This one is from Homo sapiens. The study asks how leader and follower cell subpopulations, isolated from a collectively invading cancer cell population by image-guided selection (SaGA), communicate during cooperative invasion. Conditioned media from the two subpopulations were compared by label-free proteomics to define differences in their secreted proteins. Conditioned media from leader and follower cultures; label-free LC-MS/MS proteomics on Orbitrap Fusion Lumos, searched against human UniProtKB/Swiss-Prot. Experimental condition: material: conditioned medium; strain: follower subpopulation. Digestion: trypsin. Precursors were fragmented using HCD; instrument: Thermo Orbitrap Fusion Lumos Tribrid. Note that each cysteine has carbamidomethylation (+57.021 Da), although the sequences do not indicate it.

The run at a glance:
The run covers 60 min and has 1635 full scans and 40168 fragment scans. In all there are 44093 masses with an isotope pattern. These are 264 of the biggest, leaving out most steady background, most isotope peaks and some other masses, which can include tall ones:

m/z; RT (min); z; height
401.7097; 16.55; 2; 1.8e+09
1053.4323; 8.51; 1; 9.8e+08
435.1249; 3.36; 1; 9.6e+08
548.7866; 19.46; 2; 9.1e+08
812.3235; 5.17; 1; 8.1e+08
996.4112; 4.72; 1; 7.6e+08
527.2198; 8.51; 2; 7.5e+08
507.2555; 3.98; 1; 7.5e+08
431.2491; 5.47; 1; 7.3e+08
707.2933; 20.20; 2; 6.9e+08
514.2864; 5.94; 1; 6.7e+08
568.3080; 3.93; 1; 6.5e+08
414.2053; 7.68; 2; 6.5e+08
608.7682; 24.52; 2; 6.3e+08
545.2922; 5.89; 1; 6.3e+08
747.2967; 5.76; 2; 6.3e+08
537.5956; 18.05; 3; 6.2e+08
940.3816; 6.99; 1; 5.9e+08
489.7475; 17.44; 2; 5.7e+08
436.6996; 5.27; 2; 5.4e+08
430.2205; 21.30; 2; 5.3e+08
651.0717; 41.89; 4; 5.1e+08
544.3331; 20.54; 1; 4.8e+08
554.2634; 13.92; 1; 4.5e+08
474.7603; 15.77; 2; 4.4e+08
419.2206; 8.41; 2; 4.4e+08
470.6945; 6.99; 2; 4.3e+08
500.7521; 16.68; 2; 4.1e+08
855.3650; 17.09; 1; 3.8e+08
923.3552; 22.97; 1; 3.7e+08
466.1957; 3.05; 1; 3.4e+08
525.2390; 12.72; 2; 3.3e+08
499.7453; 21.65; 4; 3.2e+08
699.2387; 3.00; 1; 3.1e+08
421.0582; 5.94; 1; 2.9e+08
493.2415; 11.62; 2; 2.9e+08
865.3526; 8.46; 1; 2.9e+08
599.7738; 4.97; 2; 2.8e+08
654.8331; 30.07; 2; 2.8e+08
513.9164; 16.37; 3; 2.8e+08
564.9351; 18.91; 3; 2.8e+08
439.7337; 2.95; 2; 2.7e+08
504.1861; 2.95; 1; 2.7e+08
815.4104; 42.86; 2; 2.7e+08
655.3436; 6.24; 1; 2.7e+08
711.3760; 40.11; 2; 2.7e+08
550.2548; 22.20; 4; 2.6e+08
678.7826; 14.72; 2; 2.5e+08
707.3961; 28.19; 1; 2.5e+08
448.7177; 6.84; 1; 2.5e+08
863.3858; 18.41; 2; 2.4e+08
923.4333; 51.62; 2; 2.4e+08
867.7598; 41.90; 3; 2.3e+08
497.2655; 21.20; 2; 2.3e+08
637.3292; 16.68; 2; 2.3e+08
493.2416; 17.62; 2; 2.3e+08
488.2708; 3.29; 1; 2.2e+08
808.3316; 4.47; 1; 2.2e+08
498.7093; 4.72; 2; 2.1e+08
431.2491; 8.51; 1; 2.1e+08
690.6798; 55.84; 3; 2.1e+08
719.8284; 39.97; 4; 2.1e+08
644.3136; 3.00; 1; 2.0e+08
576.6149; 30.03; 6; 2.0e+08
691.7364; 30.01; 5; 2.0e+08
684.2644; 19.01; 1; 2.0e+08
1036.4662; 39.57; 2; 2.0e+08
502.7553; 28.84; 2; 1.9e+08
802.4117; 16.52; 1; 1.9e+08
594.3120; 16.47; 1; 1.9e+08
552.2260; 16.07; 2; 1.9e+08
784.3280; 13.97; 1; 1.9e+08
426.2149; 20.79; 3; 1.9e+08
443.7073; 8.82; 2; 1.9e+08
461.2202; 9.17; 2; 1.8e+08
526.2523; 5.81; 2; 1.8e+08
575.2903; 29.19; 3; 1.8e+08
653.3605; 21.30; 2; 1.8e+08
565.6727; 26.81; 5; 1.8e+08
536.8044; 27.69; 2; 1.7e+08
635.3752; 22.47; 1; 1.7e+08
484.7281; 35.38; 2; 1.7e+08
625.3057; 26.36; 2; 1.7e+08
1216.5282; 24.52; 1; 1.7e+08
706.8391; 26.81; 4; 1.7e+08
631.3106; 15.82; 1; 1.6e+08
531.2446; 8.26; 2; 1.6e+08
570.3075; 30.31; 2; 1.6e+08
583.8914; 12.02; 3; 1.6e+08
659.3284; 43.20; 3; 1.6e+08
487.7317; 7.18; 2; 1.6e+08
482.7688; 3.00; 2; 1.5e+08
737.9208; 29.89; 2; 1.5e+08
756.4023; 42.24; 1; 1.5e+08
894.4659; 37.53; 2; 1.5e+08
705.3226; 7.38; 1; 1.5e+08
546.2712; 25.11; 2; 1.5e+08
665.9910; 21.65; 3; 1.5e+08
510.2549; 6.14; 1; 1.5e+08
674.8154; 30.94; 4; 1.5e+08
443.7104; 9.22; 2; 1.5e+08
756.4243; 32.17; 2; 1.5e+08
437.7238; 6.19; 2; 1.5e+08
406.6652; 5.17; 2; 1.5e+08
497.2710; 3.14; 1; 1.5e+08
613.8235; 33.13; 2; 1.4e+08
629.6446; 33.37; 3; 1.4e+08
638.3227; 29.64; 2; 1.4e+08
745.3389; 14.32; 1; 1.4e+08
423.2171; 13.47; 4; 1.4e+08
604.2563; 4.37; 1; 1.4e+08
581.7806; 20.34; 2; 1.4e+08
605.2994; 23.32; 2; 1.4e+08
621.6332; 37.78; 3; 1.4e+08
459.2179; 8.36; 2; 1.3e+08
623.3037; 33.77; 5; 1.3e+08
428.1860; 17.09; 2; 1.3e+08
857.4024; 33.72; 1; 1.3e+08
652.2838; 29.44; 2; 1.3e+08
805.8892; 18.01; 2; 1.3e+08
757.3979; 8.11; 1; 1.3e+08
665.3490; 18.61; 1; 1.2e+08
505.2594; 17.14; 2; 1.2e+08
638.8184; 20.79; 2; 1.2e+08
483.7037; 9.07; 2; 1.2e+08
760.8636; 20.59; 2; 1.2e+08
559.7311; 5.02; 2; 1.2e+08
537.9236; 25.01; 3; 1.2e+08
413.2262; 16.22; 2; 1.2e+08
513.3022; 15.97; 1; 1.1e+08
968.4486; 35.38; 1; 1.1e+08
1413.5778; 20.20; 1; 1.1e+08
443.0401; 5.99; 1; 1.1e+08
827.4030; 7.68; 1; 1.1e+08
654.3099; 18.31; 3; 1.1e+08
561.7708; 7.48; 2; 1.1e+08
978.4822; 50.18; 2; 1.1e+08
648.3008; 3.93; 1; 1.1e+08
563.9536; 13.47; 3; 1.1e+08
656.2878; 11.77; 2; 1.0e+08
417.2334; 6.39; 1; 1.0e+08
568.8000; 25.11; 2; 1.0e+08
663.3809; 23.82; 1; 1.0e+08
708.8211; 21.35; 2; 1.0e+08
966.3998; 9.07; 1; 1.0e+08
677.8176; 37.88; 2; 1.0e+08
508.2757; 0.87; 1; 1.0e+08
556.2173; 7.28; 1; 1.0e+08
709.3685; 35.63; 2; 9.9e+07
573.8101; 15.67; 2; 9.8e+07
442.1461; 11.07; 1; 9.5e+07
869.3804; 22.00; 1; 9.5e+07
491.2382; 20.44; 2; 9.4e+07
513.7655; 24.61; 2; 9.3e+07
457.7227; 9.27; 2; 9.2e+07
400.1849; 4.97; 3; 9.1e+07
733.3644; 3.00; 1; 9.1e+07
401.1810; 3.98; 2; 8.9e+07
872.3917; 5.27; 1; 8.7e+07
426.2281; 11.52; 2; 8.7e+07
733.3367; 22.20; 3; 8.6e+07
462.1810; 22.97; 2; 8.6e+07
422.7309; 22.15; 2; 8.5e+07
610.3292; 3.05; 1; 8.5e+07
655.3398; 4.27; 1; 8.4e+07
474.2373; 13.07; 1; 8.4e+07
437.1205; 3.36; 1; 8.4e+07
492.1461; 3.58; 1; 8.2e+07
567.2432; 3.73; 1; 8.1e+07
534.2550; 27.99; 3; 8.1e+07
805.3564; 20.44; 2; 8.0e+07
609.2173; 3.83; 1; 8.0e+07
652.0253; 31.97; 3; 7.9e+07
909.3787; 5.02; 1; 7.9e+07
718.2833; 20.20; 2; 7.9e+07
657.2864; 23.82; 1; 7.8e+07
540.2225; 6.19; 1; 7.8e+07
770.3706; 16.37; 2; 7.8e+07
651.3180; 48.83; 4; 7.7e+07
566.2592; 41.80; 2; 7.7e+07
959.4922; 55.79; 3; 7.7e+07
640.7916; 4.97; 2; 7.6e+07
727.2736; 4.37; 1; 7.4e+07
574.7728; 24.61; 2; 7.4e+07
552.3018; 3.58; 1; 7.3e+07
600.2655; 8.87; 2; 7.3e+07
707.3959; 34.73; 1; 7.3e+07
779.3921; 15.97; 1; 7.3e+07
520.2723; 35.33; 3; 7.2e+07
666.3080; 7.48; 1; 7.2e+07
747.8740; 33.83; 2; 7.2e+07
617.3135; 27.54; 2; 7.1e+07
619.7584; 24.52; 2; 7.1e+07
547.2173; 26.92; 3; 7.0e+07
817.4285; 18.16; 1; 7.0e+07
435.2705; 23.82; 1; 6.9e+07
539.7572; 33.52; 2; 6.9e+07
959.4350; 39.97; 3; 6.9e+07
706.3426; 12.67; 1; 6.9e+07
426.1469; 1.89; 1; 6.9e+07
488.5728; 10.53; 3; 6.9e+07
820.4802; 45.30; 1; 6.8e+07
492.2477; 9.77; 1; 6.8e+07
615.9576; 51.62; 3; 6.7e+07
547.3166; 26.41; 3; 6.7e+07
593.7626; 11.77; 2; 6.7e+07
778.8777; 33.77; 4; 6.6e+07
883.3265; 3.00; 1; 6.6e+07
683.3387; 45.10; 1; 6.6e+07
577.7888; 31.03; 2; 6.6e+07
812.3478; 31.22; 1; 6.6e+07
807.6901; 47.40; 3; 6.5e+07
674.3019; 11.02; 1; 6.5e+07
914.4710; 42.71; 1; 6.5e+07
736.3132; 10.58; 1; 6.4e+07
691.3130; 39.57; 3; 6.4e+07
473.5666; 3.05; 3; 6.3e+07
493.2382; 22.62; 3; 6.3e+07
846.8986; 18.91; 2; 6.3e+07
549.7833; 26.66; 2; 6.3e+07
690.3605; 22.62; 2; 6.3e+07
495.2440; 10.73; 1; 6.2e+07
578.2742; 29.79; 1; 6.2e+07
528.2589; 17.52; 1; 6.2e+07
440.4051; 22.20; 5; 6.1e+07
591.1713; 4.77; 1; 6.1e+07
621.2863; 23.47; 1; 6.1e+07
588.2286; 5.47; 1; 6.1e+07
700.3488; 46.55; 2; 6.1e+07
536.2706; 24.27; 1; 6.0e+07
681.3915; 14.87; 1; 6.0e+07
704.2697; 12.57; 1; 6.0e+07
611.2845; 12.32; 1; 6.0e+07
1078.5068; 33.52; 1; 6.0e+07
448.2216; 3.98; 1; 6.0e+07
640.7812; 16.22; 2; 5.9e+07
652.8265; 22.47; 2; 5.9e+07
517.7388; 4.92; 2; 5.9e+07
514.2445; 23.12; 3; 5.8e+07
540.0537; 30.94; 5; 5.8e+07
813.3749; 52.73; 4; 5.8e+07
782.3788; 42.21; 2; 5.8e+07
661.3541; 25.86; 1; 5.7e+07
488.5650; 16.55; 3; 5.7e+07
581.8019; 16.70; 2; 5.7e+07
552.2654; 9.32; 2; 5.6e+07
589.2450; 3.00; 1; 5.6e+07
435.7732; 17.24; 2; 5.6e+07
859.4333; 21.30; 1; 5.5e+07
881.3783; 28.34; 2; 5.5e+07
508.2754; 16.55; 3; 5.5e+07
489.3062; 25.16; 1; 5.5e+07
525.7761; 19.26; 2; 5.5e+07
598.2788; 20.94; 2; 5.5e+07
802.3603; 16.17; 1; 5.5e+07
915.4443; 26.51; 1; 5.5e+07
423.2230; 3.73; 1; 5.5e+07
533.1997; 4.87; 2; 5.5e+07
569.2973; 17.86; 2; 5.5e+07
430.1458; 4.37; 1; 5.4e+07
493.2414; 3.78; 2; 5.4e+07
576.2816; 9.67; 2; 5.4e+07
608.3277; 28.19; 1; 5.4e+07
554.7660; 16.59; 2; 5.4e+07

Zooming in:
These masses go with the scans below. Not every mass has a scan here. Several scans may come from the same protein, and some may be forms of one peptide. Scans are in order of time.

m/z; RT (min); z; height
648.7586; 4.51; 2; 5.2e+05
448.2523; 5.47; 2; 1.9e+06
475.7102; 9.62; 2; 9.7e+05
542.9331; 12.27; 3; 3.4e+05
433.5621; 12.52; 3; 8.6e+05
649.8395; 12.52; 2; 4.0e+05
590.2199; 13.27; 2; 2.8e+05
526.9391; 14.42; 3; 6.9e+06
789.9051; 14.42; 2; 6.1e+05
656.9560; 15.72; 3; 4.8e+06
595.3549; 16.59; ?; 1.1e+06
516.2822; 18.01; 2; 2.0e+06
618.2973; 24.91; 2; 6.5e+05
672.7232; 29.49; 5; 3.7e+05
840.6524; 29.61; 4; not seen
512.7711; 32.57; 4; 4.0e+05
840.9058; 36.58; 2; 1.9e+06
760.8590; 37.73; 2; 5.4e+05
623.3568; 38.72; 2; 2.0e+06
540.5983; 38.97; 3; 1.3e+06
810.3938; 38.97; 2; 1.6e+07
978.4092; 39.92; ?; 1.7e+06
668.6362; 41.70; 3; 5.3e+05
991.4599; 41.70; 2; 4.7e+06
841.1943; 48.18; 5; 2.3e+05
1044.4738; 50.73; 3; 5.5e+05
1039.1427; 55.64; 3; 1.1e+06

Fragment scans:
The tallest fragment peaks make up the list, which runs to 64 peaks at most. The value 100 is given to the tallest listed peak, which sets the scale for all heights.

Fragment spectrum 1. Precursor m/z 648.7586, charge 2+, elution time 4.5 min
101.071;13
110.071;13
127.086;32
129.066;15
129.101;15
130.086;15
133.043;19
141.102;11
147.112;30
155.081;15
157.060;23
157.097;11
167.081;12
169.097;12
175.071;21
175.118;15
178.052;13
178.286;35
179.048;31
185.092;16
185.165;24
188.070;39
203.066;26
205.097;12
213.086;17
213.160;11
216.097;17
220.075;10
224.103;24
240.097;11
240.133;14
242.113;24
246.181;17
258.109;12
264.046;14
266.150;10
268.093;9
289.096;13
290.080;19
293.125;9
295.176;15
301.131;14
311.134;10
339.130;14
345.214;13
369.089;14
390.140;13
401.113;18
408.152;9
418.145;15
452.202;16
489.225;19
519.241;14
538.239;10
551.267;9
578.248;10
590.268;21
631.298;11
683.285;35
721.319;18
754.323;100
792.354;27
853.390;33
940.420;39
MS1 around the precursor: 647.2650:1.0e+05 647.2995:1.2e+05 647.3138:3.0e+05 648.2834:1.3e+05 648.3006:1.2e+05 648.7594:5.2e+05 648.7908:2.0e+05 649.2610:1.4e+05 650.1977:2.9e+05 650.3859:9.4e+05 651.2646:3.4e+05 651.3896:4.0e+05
Interpretation: CSQEAMTGPCR (80%)
From: Amyloid beta precursor like protein 2 (APLP2, Q06481), if the peptide is right
Explained peaks: 101.071: imm. Q; 133.043: a1; 175.118: y1; 220.075: a2; 452.202: y8-H2O++; 489.225: y4; 590.268: y5; 721.319: y6; 792.354: y7

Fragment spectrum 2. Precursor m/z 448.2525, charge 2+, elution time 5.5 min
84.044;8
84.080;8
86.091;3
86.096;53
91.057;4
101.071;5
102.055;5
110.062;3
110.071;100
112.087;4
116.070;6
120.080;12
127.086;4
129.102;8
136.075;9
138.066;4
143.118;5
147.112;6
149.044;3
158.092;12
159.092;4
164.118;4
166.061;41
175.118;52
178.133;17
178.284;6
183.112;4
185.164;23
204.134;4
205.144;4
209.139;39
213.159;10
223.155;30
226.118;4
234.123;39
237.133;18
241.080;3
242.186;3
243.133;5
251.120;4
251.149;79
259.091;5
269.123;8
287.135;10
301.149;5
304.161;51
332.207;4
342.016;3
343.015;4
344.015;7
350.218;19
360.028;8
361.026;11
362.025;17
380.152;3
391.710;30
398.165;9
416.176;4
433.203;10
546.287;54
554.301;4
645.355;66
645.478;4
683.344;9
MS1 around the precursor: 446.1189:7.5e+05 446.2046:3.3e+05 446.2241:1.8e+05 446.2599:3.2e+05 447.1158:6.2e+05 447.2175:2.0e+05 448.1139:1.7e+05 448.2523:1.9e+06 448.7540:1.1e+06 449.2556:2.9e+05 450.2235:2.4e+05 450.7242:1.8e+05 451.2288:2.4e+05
Interpretation: LHVIEER (99%)
From: Amyloid beta precursor like protein 2 (APLP2, Q06481)
Explained peaks: 84.044: imm. E-H2O; 86.096: imm. L/I; 102.055: imm. E; 110.071: imm. H; 112.087: imm. R-NH3; 158.092: y1-NH3; 175.118: y1; 185.164: internal VI-CO; 209.139: internal HV-CO; 213.159: internal VI; 223.155: a2; 237.133: internal HV; 241.080: internal EE-H2O; 243.133: internal IE; 251.149: b2; 259.091: internal EE; 287.135: y2-NH3; 304.161: y2; 332.207: b3-H2O; 350.218: b3; 391.710: y6++; 416.176: y3-NH3; 433.203: y3; 546.287: y4; 645.355: y5

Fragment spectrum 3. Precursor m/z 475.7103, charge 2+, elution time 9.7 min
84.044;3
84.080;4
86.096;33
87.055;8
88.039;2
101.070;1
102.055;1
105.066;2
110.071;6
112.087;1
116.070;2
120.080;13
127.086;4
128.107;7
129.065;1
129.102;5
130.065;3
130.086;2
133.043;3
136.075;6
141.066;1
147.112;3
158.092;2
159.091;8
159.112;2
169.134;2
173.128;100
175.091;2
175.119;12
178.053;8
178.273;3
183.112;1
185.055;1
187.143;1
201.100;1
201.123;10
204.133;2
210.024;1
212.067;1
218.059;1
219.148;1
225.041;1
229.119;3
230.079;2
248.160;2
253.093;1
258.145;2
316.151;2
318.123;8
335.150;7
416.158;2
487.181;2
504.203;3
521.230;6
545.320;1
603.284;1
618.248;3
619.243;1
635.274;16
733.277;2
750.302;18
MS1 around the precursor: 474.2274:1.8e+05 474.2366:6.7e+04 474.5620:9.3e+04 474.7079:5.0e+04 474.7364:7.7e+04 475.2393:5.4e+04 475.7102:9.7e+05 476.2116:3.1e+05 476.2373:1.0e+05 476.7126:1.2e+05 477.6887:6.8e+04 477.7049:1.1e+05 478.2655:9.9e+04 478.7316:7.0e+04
Interpretation: SIDNWCR (98%)
From: Amyloid beta precursor like protein 2 (APLP2, Q06481)
Explained peaks: 86.096: imm. L/I; 87.055: imm. N; 88.039: imm. D; 112.087: imm. R-NH3; 133.043: imm. C(cam); 158.092: y1-NH3; 159.091: imm. W; 173.128: a2; 175.119: y1; 183.112: b2-H2O; 201.123: b2; 229.119: internal ID; 230.079: internal DN; 316.151: b3; 318.123: y2-NH3; 335.150: y2; 416.158: internal DNW; 504.203: y3-NH3; 521.230: y3; 618.248: y4-NH3; 635.274: y4; 733.277: y5-NH3; 750.302: y5

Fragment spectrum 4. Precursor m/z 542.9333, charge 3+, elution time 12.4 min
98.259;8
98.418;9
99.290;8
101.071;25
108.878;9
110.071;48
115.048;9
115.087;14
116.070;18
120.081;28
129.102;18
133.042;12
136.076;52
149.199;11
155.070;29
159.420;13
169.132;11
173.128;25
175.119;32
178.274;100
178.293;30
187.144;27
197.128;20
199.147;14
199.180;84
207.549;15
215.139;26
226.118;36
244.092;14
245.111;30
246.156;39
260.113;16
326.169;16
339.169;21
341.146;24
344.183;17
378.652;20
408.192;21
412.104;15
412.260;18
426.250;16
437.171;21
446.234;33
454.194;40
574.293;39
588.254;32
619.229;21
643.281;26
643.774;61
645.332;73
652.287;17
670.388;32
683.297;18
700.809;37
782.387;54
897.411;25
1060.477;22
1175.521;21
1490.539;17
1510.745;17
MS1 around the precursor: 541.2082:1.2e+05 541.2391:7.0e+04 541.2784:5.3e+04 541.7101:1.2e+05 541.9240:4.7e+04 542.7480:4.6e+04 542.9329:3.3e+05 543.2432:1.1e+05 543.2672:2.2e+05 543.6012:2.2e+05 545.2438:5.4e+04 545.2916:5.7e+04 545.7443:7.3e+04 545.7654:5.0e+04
Interpretation: ILPQDYDHAQAEAR (99%)
From: Reticulocalbin-1 (RCN1, Q15293)
Explained peaks: 101.071: imm. Q; 110.071: imm. H; 136.076: imm. Y; 175.119: y1; 199.180: a2; 226.118: internal PQ; 244.092: internal QD; 246.156: y2; 341.146: internal PQD; 446.234: y4; 574.293: y5; 588.254: y10++; 643.281: y11-H2O++; 643.774: y11-NH3++; 645.332: y6; 652.287: y11++; 700.809: y12++; 782.387: y7; 897.411: y8; 1060.477: y9; 1175.521: y10

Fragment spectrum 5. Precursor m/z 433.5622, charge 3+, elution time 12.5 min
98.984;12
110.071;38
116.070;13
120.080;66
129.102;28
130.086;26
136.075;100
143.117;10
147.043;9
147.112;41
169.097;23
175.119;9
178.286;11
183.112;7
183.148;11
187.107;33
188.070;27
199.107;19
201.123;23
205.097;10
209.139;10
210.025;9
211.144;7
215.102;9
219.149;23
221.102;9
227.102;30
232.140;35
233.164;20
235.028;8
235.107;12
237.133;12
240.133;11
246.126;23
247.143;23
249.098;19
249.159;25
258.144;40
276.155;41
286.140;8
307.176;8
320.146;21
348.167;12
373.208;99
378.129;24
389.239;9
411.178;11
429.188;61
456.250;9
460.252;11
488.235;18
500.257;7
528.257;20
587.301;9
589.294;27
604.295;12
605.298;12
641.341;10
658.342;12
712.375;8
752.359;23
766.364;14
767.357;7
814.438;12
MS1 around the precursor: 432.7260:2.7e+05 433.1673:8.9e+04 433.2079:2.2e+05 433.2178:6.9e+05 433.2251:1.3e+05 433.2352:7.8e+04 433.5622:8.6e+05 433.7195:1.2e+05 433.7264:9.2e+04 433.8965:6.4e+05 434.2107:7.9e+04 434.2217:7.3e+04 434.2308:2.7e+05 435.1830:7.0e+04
Interpretation: YQHVLAVDPEK (99%)
From: Amyloid beta precursor like protein 2 (APLP2, Q06481)
Explained peaks: 110.071: imm. H; 129.102: y1-H2O; 130.086: y1-NH3; 136.075: imm. Y; 147.112: y1; 187.107: y3++; 199.107: internal PE-CO; 209.139: internal HV-CO; 215.102: internal VD; 227.102: internal PE; 237.133: internal HV; 258.144: y2-H2O; 276.155: y2; 286.140: internal AVD; 373.208: y3; 411.178: b3-H2O; 429.188: b3; 488.235: y4; 500.257: a4; 528.257: b4; 587.301: y5; 641.341: b5; 658.342: y6; 712.375: b6

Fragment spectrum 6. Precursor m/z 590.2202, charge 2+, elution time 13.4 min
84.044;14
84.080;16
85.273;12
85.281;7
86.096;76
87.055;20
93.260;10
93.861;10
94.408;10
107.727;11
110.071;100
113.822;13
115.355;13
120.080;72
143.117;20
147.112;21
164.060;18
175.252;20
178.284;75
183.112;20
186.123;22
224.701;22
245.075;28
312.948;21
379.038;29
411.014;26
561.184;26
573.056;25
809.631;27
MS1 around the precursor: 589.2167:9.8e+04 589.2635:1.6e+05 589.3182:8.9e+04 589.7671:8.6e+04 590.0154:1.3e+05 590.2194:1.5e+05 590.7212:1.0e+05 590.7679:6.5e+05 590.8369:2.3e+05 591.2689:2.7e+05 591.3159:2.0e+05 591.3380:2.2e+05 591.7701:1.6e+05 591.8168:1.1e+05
Interpretation: not identified

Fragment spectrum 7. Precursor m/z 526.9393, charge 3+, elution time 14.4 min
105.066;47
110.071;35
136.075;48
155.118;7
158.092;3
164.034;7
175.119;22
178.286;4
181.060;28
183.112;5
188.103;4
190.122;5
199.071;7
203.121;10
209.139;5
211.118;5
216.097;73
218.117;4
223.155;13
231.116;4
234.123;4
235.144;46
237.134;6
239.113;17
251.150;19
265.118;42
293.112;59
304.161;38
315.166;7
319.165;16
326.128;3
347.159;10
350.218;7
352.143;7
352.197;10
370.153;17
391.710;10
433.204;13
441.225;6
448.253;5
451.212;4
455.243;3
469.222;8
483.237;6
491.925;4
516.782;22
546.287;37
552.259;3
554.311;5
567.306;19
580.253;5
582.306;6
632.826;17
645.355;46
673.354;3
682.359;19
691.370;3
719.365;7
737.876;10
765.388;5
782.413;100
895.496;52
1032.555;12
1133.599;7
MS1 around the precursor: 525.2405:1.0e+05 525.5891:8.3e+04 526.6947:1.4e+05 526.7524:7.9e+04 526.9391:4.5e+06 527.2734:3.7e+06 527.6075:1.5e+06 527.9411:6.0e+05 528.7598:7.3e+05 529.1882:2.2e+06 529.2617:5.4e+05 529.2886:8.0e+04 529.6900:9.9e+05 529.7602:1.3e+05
Compared with scan 2, the neutral mass is about 683.31 Da heavier. Shared peaks include that scan's y1, y2, y3, y4, y5 and y6++.
Interpretation: SQVMTHLHVIEER (99%)
From: Amyloid beta precursor like protein 2 (APLP2, Q06481)
Explained peaks: 110.071: imm. H; 158.092: y1-NH3; 175.119: y1; 188.103: a2; 199.071: b2-NH3; 203.121: internal VM-CO; 209.139: internal HV-CO; 211.118: internal TH-CO; 216.097: b2; 223.155: internal HL-CO; 231.116: internal VM; 237.134: internal HV; 239.113: internal TH; 251.150: internal HL; 304.161: y2; 315.166: b3; 350.218: internal LHV; 352.143: internal MTH-H2O; 352.197: internal THL; 370.153: internal MTH; 391.710: y6++; 433.204: y3; 448.253: y7++; 455.243: y11+++; 469.222: internal VMTH; 483.237: internal MTHL; 516.782: y8++; 546.287: y4; 567.306: y9++; 632.826: y10++; 645.355: y5; 673.354: y11-H2O++; 682.359: y11++; 737.876: y12-NH3++; 765.388: y6-NH3; 782.413: y6; 895.496: y7; 1032.555: y8; 1133.599: y9

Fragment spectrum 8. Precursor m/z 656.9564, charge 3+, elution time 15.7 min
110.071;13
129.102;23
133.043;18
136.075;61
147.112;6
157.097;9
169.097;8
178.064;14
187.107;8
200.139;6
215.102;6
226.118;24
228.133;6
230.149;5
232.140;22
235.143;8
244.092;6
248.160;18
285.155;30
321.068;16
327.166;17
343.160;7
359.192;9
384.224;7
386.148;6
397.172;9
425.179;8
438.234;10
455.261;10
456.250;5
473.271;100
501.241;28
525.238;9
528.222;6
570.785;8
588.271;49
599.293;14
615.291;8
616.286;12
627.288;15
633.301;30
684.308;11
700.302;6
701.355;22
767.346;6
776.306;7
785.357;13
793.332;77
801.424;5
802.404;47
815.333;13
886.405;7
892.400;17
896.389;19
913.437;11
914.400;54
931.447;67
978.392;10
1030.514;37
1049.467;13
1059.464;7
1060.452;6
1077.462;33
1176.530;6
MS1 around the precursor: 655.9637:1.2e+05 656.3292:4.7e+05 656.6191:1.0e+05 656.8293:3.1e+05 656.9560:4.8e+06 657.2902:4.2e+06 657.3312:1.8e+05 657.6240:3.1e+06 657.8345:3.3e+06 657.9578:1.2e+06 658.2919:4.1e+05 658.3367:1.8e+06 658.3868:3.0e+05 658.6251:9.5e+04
Interpretation: VDQFHGTEYVCCPQTK (99%)
From: Amyloid beta precursor like protein 2 (APLP2, Q06481)
Explained peaks: 110.071: imm. H; 129.102: y1-H2O; 133.043: imm. C(cam); 136.075: imm. Y; 147.112: y1; 187.107: a2; 215.102: b2; 226.118: internal PQ; 228.133: y4-H2O++; 230.149: y2-H2O; 244.092: internal DQ; 248.160: y2; 321.068: internal CC; 327.166: internal PQT; 343.160: b3; 359.192: y3-NH3; 386.148: internal CPQ; 397.172: y6++; 425.179: internal HGTE; 455.261: y4-H2O; 473.271: y4; 528.222: internal DQFH; 599.293: a5; 615.291: y5-H2O; 627.288: b5; 633.301: y5; 684.308: b6; 767.346: b7-H2O; 776.306: y6-NH3; 785.357: b7; 793.332: y6; 886.405: a8; 892.400: y7; 896.389: b8-H2O; 914.400: b8; 1049.467: a9; 1077.462: b9; 1176.530: b10

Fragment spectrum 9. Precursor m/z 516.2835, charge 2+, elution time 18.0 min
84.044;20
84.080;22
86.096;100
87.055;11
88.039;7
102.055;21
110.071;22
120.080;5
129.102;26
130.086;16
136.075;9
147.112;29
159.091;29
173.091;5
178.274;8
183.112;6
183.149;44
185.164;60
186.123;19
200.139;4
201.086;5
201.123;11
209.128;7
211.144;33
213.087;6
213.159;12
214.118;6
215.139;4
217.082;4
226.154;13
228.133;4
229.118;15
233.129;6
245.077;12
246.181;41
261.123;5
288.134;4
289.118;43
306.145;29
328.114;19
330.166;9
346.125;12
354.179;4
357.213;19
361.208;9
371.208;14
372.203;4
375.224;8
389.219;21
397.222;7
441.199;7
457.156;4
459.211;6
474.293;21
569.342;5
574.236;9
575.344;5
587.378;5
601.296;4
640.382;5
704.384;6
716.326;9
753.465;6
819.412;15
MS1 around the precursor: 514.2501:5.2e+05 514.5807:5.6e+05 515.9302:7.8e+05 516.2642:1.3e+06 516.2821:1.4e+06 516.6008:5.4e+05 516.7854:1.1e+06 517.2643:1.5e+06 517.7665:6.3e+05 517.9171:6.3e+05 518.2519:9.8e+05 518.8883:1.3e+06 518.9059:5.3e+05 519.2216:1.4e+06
Interpretation: VIDETLDVK (99%)
From: Amyloid beta precursor like protein 2 (APLP2, Q06481)
Explained peaks: 84.044: imm. E-H2O; 84.080: imm. K-NH3; 86.096: imm. L/I; 88.039: imm. D; 102.055: imm. E; 129.102: y1-H2O; 130.086: y1-NH3; 147.112: y1; 185.164: a2; 213.159: b2; 246.181: y2; 328.114: internal DET-H2O; 330.166: internal TLD; 346.125: internal DET; 361.208: y3; 459.211: internal IDET; 474.293: y4; 575.344: y5; 704.384: y6; 819.412: y7

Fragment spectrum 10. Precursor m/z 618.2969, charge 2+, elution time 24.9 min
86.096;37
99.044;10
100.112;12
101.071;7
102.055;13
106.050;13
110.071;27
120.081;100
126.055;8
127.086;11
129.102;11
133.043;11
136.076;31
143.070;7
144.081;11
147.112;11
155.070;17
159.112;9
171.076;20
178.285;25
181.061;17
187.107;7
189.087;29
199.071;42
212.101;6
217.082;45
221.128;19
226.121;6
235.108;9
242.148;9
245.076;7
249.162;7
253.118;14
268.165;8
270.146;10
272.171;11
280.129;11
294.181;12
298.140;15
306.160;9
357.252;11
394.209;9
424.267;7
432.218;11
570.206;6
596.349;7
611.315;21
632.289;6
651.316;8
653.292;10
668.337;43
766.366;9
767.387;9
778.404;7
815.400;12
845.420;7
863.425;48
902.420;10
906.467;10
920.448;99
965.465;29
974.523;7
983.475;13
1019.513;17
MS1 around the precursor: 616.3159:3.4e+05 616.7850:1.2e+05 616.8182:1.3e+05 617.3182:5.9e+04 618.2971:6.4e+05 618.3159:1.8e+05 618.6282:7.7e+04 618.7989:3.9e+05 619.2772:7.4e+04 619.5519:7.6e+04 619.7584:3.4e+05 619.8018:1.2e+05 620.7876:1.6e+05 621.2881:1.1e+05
Interpretation: ESVGPLREDFS (99%)
From: Amyloid beta precursor like protein 2 (APLP2, Q06481)
Explained peaks: 86.096: imm. L/I; 102.055: a1; 106.050: y1; 120.081: imm. F; 159.112: internal SV-CO; 187.107: internal SV; 189.087: a2; 199.071: b2-H2O; 217.082: b2; 235.108: y2-H2O; 245.076: internal ED; 253.118: y2; 268.165: internal GPL; 298.140: b3-H2O; 424.267: internal GPLR; 432.218: y7++; 611.315: internal PLRED; 653.292: y5; 766.366: y6; 845.420: y7-H2O; 863.425: y7; 920.448: y8; 965.465: b9-H2O; 983.475: b9; 1019.513: y9

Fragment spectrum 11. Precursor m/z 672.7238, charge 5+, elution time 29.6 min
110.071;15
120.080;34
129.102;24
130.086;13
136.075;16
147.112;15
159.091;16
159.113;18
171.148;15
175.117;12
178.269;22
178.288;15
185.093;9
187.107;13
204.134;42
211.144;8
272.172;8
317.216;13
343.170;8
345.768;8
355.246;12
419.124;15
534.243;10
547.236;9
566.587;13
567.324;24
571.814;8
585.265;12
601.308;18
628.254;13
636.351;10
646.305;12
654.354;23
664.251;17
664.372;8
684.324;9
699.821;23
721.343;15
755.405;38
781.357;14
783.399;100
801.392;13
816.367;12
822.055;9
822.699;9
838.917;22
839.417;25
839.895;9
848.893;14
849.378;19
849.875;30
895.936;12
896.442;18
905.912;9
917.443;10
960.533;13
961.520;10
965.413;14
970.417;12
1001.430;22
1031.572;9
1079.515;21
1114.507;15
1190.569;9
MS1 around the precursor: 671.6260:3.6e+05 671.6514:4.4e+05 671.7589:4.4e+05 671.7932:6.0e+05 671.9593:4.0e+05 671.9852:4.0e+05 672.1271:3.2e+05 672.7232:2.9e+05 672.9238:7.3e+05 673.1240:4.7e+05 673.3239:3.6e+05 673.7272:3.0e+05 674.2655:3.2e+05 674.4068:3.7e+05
Interpretation: VVRPDSELGERPPEDNQSFQYDHEAFLGK (90%)
From: Reticulocalbin-1 (RCN1, Q15293)
Explained peaks: 110.071: imm. H; 120.080: imm. F; 129.102: y1-H2O; 130.086: y1-NH3; 136.075: imm. Y; 147.112: y1; 159.113: y3++; 171.148: a2; 187.107: y2-NH3; 204.134: y2; 317.216: y3; 343.170: internal GER; 355.246: b3; 567.324: b5; 636.351: b6-H2O; 654.354: b6; 664.372: y6; 721.343: y12++; 755.405: a7; 783.399: b7; 822.055: y21+++; 838.917: b15++; 839.417: b15++ iso1; 895.936: b16++; 896.442: b16++ iso1; 1079.515: y9

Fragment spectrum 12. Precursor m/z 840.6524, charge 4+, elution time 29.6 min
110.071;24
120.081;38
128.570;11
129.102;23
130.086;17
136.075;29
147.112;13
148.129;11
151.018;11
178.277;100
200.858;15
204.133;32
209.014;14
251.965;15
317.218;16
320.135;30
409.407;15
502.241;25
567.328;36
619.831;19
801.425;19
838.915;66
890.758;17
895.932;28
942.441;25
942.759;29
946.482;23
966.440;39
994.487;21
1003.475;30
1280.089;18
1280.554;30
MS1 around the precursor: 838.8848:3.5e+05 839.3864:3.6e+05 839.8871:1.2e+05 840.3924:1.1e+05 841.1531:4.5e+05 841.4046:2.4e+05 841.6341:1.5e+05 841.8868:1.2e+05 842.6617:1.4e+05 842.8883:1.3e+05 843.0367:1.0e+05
Same neutral mass as scan 11, at another charge and at about the same time. The peaks in common include scan 11's b5, b15++, b16++, y1, y2 and y3.
Interpretation: VVRPDSELGERPPEDNQSFQYDHEAFLGK (90%)
From: Reticulocalbin-1 (RCN1, Q15293)
Explained peaks: 110.071: imm. H; 120.081: imm. F; 129.102: y1-H2O; 130.086: y1-NH3; 136.075: imm. Y; 147.112: y1; 204.133: y2; 317.218: y3; 567.328: b5; 619.831: b11++; 801.425: y7; 838.915: b15++; 895.932: b16++; 942.441: b24+++; 994.487: b18-H2O++; 1003.475: b18++; 1280.089: b22++

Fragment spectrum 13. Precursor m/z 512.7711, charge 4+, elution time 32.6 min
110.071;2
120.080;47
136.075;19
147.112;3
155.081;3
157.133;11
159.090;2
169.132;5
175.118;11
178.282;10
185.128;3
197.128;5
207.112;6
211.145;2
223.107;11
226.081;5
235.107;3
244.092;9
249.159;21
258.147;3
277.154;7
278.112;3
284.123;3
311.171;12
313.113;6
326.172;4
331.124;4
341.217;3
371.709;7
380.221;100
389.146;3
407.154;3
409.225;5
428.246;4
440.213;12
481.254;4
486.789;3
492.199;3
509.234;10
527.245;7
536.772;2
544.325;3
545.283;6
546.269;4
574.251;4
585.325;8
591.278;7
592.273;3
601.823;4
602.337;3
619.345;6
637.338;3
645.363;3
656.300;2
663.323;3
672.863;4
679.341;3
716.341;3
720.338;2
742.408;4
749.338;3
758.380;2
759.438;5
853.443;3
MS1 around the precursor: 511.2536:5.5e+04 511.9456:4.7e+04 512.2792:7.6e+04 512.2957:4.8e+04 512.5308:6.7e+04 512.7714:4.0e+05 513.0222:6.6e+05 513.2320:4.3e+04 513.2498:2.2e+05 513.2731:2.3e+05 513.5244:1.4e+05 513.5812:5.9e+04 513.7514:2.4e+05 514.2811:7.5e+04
Interpretation: ALENYLAALQSDPPRPHR (99%)
From: Amyloid beta precursor like protein 2 (APLP2, Q06481)
Explained peaks: 110.071: imm. H; 136.075: imm. Y; 157.133: a2; 175.118: y1; 185.128: b2; 226.081: internal EN-H2O; 244.092: internal EN; 249.159: internal YL-CO; 277.154: internal YL; 278.112: internal NY; 313.113: internal QSD-H2O; 331.124: internal QSD; 371.709: y6-NH3++; 380.221: y6++; 389.146: internal ENY-H2O; 407.154: internal ENY; 409.225: y3; 481.254: y8++; 536.772: y9-NH3++; 545.283: y9++; 574.251: b5-NH3; 585.325: internal PPRPH; 591.278: b5; 601.823: y10++; 637.338: y11++; 645.363: y5-NH3; 672.863: y12++; 742.408: y6-NH3; 758.380: b7-NH3; 759.438: y6

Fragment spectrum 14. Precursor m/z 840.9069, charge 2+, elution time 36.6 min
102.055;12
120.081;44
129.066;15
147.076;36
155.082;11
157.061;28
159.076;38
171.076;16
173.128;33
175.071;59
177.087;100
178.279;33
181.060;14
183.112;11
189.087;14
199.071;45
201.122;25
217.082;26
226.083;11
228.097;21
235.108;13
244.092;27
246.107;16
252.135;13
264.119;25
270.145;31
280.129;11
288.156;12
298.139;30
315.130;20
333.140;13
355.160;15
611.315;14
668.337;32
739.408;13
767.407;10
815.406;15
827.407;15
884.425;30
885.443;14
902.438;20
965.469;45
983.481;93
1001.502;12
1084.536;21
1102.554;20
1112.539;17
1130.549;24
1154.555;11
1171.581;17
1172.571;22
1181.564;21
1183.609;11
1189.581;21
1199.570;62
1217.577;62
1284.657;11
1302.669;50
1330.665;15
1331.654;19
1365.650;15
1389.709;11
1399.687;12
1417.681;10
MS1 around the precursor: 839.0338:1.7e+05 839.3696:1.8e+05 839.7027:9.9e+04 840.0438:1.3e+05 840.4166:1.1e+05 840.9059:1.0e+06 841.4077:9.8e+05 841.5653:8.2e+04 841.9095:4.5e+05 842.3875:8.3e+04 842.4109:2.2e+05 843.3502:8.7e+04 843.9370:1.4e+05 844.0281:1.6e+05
Relative to scan 10, this peptide measures about 445.22 Da heavier. Recurring here: scan 10's b2 and b9. Shifted by that mass: scan 10's y8 to 1365.650 (y13 here).
Interpretation: ESVGPLREDFSLSSSA (99%)
From: Amyloid beta precursor like protein 2 (APLP2, Q06481)
Explained peaks: 102.055: a1; 120.081: imm. F; 147.076: internal SS-CO; 155.082: internal GP; 157.061: internal SS-H2O; 159.076: y2-H2O; 173.128: internal SL-CO; 175.071: internal SS; 177.087: y2; 183.112: internal SL-H2O; 189.087: a2; 199.071: b2-H2O; 201.122: internal SL; 217.082: b2; 235.108: internal FS; 246.107: y3-H2O; 264.119: y3; 288.156: a3; 298.139: b3-H2O; 333.140: y4-H2O; 355.160: b4-H2O; 611.315: internal PLRED; 739.408: b7; 965.469: b9-H2O; 983.481: b9; 1102.554: a10; 1112.539: b10-H2O; 1130.549: b10; 1189.581: a11; 1199.570: b11-H2O; 1217.577: b11; 1302.669: a12; 1330.665: b12; 1365.650: y13; 1399.687: b13-H2O; 1417.681: b13

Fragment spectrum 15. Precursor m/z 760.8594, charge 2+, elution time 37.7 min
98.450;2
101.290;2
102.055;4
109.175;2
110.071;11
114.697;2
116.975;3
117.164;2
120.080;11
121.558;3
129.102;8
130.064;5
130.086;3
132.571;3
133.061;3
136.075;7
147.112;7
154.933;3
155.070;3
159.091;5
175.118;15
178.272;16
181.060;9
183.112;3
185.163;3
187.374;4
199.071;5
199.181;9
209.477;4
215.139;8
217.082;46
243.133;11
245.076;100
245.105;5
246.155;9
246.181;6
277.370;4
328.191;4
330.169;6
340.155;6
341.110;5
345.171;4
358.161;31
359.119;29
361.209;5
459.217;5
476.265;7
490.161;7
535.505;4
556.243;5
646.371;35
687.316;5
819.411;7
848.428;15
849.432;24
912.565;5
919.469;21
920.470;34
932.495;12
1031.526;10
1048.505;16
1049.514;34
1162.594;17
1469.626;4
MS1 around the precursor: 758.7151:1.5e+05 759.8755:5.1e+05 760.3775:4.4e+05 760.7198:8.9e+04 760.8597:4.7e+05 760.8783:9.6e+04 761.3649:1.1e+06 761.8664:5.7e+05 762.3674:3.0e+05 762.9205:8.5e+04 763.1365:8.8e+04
Compared with scan 9, the neutral mass is about 489.15 Da heavier. Recurring here: that scan's y1, y2, y3 and y7.
Interpretation: DENMVIDETLDVK (99%)
From: Amyloid beta precursor like protein 2 (APLP2, Q06481)
Explained peaks: 102.055: imm. E; 129.102: y1-H2O; 130.086: y1-NH3; 147.112: y1; 217.082: a2; 245.076: b2; 246.181: y2; 341.110: b3-H2O; 358.161: internal IDE; 359.119: b3; 361.209: y3; 490.161: b4; 819.411: y7; 932.495: y8; 1162.594: y10

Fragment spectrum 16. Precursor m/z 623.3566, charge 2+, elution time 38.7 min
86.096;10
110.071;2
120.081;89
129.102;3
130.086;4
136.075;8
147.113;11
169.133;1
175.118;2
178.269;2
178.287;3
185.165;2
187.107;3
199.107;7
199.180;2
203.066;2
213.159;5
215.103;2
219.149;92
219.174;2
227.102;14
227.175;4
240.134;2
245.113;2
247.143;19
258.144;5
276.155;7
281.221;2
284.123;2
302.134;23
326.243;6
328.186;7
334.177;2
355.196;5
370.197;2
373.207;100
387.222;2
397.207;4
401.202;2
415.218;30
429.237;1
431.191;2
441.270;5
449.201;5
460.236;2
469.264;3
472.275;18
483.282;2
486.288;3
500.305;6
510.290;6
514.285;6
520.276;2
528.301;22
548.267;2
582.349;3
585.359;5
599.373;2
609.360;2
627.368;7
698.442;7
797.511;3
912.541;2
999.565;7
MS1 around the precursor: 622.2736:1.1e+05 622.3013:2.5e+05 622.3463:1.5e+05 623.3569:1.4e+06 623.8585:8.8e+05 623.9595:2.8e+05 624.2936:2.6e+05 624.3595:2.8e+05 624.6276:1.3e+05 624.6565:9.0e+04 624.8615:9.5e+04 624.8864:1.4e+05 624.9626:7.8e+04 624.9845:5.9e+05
Interpretation: FVSDVLLVPEK (99%)
From: Amyloid beta precursor like protein 2 (APLP2, Q06481)
Explained peaks: 86.096: imm. L/I; 120.081: imm. F; 129.102: y1-H2O; 130.086: y1-NH3; 147.113: y1; 185.165: internal VL-CO; 187.107: internal VS; 199.107: internal PE-CO; 199.180: internal LL-CO; 203.066: internal SD; 213.159: internal VL; 215.103: internal DV; 219.149: a2; 227.102: internal PE; 227.175: internal LL; 247.143: b2; 258.144: y2-H2O; 276.155: y2; 284.123: internal VSD-H2O; 302.134: internal VSD; 326.243: internal VLL; 328.186: internal DVL; 334.177: b3; 355.196: y3-H2O; 373.207: y3; 401.202: internal VSDV; 415.218: internal SDVL; 431.191: b4-H2O; 441.270: internal DVLL; 449.201: b4; 472.275: y4; 520.276: a5; 548.267: b5; 585.359: y5; 698.442: y6; 797.511: y7; 912.541: y8; 999.565: y9

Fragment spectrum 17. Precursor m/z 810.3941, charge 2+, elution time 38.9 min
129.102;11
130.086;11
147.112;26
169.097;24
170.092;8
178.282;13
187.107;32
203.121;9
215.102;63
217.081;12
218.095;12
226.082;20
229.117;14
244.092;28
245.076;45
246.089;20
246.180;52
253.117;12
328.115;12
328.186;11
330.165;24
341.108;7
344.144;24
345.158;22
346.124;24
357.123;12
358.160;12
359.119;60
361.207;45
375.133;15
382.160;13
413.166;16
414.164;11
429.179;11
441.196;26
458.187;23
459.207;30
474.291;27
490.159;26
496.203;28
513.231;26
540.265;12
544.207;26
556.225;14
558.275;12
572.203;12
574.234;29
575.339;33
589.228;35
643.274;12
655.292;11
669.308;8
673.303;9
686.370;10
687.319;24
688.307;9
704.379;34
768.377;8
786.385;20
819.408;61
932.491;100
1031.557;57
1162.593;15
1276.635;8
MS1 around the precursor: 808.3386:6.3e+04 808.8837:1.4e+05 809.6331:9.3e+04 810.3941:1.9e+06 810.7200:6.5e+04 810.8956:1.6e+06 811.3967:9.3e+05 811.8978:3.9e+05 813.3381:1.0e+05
Compared with scan 15, this peptide measures about 99.07 Da heavier. The peaks in common include that scan's y1, y2, y3, y7, y8 and y10. Shifted by that mass: that scan's b2 to 344.144 (b3 here), b3 to 458.187 (b4 here), b4 to 589.228 (b5 here).
Interpretation: VDENMVIDETLDVK (99%)
From: Amyloid beta precursor like protein 2 (APLP2, Q06481)
Explained peaks: 129.102: y1-H2O; 130.086: y1-NH3; 147.112: y1; 187.107: a2; 215.102: b2; 217.081: internal DE-CO; 218.095: internal NM-CO; 226.082: internal EN-H2O; 229.117: internal ID; 244.092: internal EN; 245.076: internal DE; 246.089: internal NM; 246.180: y2; 328.115: internal DET-H2O; 328.186: internal VID; 330.165: internal TLD; 341.108: internal DEN-H2O; 344.144: b3; 345.158: internal NMV; 346.124: internal DET; 357.123: internal ENM-H2O; 358.160: internal IDE; 359.119: internal DEN; 361.207: y3; 375.133: internal ENM; 458.187: b4; 459.207: internal IDET; 474.291: y4; 490.159: internal DENM; 572.203: b5-NH3; 575.339: y5; 589.228: b5; 686.370: y6-H2O; 704.379: y6; 819.408: y7; 932.491: y8; 1031.557: y9; 1162.593: y10; 1276.635: y11

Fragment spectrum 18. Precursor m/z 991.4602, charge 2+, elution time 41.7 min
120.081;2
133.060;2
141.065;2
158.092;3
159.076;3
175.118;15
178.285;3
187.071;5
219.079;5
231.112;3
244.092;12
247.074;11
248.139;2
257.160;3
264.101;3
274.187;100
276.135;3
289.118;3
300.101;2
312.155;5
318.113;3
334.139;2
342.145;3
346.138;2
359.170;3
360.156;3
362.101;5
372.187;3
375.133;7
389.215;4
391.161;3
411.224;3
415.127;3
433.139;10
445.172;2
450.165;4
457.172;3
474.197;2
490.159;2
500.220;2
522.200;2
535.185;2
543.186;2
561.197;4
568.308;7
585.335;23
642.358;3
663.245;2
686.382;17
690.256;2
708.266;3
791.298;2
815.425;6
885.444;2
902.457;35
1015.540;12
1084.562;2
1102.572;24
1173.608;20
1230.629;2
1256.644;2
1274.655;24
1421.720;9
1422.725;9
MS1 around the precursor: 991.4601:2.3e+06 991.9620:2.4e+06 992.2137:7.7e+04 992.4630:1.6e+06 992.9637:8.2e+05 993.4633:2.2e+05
Interpretation: ADMDQFTASISETPVDVR (99%)
From: Amyloid beta precursor like protein 2 (APLP2, Q06481)
Explained peaks: 120.081: imm. F; 158.092: y1-NH3; 159.076: a2; 175.118: y1; 187.071: b2; 219.079: internal DM-CO; 244.092: internal DQ; 247.074: internal DM; 248.139: internal QF-CO; 257.160: y2-NH3; 274.187: y2; 276.135: internal QF; 300.101: b3-H2O; 312.155: internal PVD; 318.113: b3; 362.101: internal DMD; 372.187: y3-NH3; 375.133: internal MDQ; 389.215: y3; 391.161: internal DQF; 411.224: internal PVDV; 415.127: b4-H2O; 433.139: b4; 490.159: internal DMDQ; 522.200: internal MDQF; 543.186: b5-H2O; 561.197: b5; 568.308: y5-NH3; 585.335: y5; 686.382: y6; 690.256: b6-H2O; 708.266: b6; 791.298: b7-H2O; 815.425: y7; 902.457: y8; 1015.540: y9; 1084.562: y10-H2O; 1102.572: y10; 1173.608: y11; 1256.644: y12-H2O; 1274.655: y12; 1421.720: y13; 1422.725: y13 iso1

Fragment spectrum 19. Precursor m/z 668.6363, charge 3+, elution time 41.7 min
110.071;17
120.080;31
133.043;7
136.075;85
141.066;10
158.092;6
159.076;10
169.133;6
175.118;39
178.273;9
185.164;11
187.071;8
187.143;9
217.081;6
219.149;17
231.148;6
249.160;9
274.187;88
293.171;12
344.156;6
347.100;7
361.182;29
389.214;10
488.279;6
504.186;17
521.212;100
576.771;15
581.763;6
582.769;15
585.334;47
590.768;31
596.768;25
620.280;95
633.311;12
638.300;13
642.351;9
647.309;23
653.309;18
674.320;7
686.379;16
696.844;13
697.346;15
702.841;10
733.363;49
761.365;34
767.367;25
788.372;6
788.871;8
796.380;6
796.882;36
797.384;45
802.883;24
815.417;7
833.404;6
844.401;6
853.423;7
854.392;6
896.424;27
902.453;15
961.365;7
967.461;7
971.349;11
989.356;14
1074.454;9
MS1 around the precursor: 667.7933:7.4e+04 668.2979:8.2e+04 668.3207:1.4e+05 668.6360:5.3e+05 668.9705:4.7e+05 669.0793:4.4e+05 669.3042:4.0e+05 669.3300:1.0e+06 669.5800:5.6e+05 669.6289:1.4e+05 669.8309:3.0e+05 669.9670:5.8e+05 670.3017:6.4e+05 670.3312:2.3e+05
Relative to scan 18, this peptide measures about 21.98 Da heavier. Recurring here: scan 18's b2, y1, y2, y3, y5, y6, y7 and y8.
Interpretation: ADMDQFTASISETPVDVR with a sodium ion in place of a proton (+21.982 Da) (unlocalised) (90%)
From: Amyloid beta precursor like protein 2 (APLP2, Q06481)
Explained peaks: 120.080: imm. F; 158.092: y1-NH3; 159.076: a2; 175.118: y1; 187.071: b2; 274.187: y2; 293.171: y5++; 389.214: y3; 488.279: y4; 585.334: y5; 686.379: y6; 815.417: y7; 902.453: y8; 961.365: a9; 971.349: b9-H2O; 989.356: b9

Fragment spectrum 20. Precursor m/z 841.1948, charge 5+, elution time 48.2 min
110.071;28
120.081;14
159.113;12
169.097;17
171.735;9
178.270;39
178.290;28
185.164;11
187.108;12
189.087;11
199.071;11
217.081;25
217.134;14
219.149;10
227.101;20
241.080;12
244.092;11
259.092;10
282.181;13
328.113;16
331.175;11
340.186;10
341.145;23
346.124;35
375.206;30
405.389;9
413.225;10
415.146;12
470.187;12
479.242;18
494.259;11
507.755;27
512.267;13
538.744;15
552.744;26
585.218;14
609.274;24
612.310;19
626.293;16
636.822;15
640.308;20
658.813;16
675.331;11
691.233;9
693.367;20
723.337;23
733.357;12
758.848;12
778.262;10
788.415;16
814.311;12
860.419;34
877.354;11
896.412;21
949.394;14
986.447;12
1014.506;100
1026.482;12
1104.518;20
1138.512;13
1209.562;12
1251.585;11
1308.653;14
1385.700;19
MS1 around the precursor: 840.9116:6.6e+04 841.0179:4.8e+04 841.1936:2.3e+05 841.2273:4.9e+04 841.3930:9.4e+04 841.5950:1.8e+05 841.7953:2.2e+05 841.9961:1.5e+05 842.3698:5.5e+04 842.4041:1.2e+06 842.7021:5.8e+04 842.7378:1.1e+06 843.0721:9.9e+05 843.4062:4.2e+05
Interpretation: VSSEESEEIPPFHPFHPFPALPENEDTQPELYHPMK (60%)
From: Amyloid beta precursor like protein 2 (APLP2, Q06481), if the peptide is right
Explained peaks: 110.071: imm. H; 120.081: imm. F; 159.113: a2; 169.097: b2-H2O; 187.108: b2; 282.181: internal PAL; 328.113: internal SEE-H2O; 340.186: internal EIP; 341.145: internal PEN; 346.124: internal SEE; 375.206: y3; 470.187: internal PENE; 479.242: internal PPFH; 494.259: y4-H2O; 507.755: y8++; 512.267: y4; 585.218: internal PENED; 640.308: internal PELYH; 675.331: y5; 788.415: y6; 877.354: b8; 1014.506: y8

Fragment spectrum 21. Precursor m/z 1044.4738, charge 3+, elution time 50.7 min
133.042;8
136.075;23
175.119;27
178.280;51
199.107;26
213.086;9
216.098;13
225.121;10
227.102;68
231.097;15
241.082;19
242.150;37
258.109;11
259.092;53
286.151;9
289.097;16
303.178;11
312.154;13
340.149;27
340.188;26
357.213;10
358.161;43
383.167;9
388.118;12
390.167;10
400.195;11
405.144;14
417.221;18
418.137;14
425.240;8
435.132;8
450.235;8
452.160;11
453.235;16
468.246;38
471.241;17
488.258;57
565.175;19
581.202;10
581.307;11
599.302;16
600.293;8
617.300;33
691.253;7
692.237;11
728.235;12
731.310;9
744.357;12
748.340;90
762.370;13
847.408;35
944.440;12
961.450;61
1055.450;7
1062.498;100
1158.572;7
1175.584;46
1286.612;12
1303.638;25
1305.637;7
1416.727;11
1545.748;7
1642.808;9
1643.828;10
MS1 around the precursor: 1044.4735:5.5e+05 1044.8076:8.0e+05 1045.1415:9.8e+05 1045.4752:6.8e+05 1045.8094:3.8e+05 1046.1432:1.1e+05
Interpretation: EEVLQYCQEM[Oxidation]YPELQITNVMEANQR (99%)
From: Amyloid beta precursor like protein 2 (APLP2, Q06481)
Explained peaks: 133.042: imm. C(cam); 136.075: imm. Y; 175.119: y1; 199.107: internal PE-CO; 216.098: internal TN; 227.102: internal PE; 231.097: a2; 241.082: b2-H2O; 242.150: internal LQ; 258.109: internal QE; 259.092: b2; 286.151: y2-NH3; 289.097: internal CQ; 303.178: y2; 340.149: b3-H2O; 340.188: internal PEL; 358.161: b3; 390.167: internal YPE; 400.195: y3-NH3; 405.144: internal QEM[Oxidation]; 417.221: y3; 418.137: internal CQE; 452.160: internal QYC; 453.235: b4-H2O; 468.246: internal PELQ; 471.241: b4; 488.258: y4; 565.175: internal CQEM[Oxidation]; 581.202: internal YCQE; 599.302: b5; 617.300: y5; 731.310: y6-NH3; 744.357: b6-H2O; 748.340: y6; 762.370: b6; 847.408: y7; 961.450: y8; 1062.498: y9; 1175.584: y10; 1286.612: y11-NH3; 1303.638: y11; 1416.727: y12; 1642.808: y14

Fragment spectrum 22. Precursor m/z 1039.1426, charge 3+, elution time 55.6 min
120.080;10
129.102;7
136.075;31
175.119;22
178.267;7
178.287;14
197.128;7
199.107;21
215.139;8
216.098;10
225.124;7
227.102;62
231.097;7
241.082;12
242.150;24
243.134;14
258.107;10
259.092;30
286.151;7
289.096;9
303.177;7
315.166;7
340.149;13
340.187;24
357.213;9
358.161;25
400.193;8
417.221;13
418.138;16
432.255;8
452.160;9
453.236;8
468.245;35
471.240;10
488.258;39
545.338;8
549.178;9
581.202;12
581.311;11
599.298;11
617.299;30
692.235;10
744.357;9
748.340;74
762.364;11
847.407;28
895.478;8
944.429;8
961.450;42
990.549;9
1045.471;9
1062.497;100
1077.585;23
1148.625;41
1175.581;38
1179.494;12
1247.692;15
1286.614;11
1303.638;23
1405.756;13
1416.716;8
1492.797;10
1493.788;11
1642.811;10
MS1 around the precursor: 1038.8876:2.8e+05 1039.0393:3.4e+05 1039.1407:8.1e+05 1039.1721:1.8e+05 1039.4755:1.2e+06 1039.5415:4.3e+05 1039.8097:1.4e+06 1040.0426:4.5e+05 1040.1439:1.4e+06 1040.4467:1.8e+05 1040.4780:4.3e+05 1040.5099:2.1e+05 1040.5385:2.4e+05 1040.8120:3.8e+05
Compared with scan 21, the neutral mass is about 15.99 Da lighter. Recurring here: that scan's y6, y7, y8, y9, y10, y11, y12 and y14.
Interpretation: EEVLQYCQEMYPELQITNVMEANQR (99%)
From: Amyloid beta precursor like protein 2 (APLP2, Q06481)
Explained peaks: 136.075: imm. Y; 175.119: y1; 197.128: internal IT-H2O; 199.107: internal PE-CO; 215.139: internal IT; 216.098: internal TN; 227.102: internal PE; 231.097: a2; 241.082: b2-H2O; 242.150: internal LQ; 258.107: internal QE; 259.092: b2; 286.151: y2-NH3; 289.096: internal CQ; 303.177: y2; 315.166: internal TNV; 340.149: b3-H2O; 340.187: internal PEL; 358.161: b3; 400.193: y3-NH3; 417.221: y3; 418.138: internal CQE; 452.160: internal QYC; 453.236: b4-H2O; 468.245: internal PELQ; 471.240: b4; 488.258: y4; 549.178: internal CQEM; 581.202: internal YCQE; 599.298: b5; 617.299: y5; 744.357: b6-H2O; 748.340: y6; 762.364: b6; 847.407: y7; 944.429: y8-NH3; 961.450: y8; 1045.471: y9-NH3; 1062.497: y9; 1175.581: y10; 1179.494: b9; 1286.614: y11-NH3; 1303.638: y11; 1416.716: y12; 1642.811: y14
Probably mixed in: IEVNESGTVASSSTAVIVSAR, 2+, precursor 1039.04. Ions: 243.134: b2; 432.255: y4; 545.338: y5; 990.549: y10; 1077.585: y11; 1148.625: y12; 1247.692: y13; 1405.756: y15; 1492.797: y16

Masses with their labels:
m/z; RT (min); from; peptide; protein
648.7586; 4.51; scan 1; CSQEAMTGPCR (uncertain); APLP2, if the peptide is right
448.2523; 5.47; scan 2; LHVIEER; APLP2
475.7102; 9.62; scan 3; SIDNWCR; APLP2
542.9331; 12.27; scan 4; ILPQDYDHAQAEAR; RCN1
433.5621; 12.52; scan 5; YQHVLAVDPEK; APLP2
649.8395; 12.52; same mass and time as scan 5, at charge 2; YQHVLAVDPEK; APLP2
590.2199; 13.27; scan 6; no label; -
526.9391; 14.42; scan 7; SQVMTHLHVIEER; APLP2
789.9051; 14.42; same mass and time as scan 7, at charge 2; SQVMTHLHVIEER; APLP2
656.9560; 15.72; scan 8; VDQFHGTEYVCCPQTK; APLP2
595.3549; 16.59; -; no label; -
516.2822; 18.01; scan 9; VIDETLDVK; APLP2
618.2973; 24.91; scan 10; ESVGPLREDFS; APLP2
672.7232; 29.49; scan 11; VVRPDSELGERPPEDNQSFQYDHEAFLGK; RCN1
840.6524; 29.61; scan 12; VVRPDSELGERPPEDNQSFQYDHEAFLGK; RCN1
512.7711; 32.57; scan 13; ALENYLAALQSDPPRPHR; APLP2
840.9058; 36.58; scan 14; ESVGPLREDFSLSSSA; APLP2
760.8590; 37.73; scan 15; DENMVIDETLDVK; APLP2
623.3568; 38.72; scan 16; FVSDVLLVPEK; APLP2
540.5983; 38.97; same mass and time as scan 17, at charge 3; VDENMVIDETLDVK; APLP2
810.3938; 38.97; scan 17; VDENMVIDETLDVK; APLP2
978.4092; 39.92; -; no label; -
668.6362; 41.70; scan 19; ADMDQFTASISETPVDVR plus a sodium ion in place of a proton (+21.982 Da), site not determined; APLP2
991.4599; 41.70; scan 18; ADMDQFTASISETPVDVR; APLP2
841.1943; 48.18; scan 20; VSSEESEEIPPFHPFHPFPALPENEDTQPELYHPMK (uncertain); APLP2, if the peptide is right
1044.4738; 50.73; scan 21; EEVLQYCQEM[Oxidation]YPELQITNVMEANQR; APLP2
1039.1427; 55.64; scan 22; EEVLQYCQEMYPELQITNVMEANQR; APLP2

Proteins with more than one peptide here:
- Scans 2, 3, 5, 7, 8, 9, 10, 13, 14, 15, 16, 17, 18, 19, 21 and 22: 14 peptides of Amyloid beta precursor like protein 2 (APLP2, Q06481). These scans cover residues 85-109, 111-117, 138-148, 192-207, 471-488, 511-521, 527-539, 570-587, 649-662 and 679-694 of its 763 residues. Scans 1 and 20 may belong here too.
- Scans 4, 11 and 12: 2 peptides of Reticulocalbin-1 (RCN1, Q15293). These scans cover residues 38-66 and 273-286 of its 331 residues.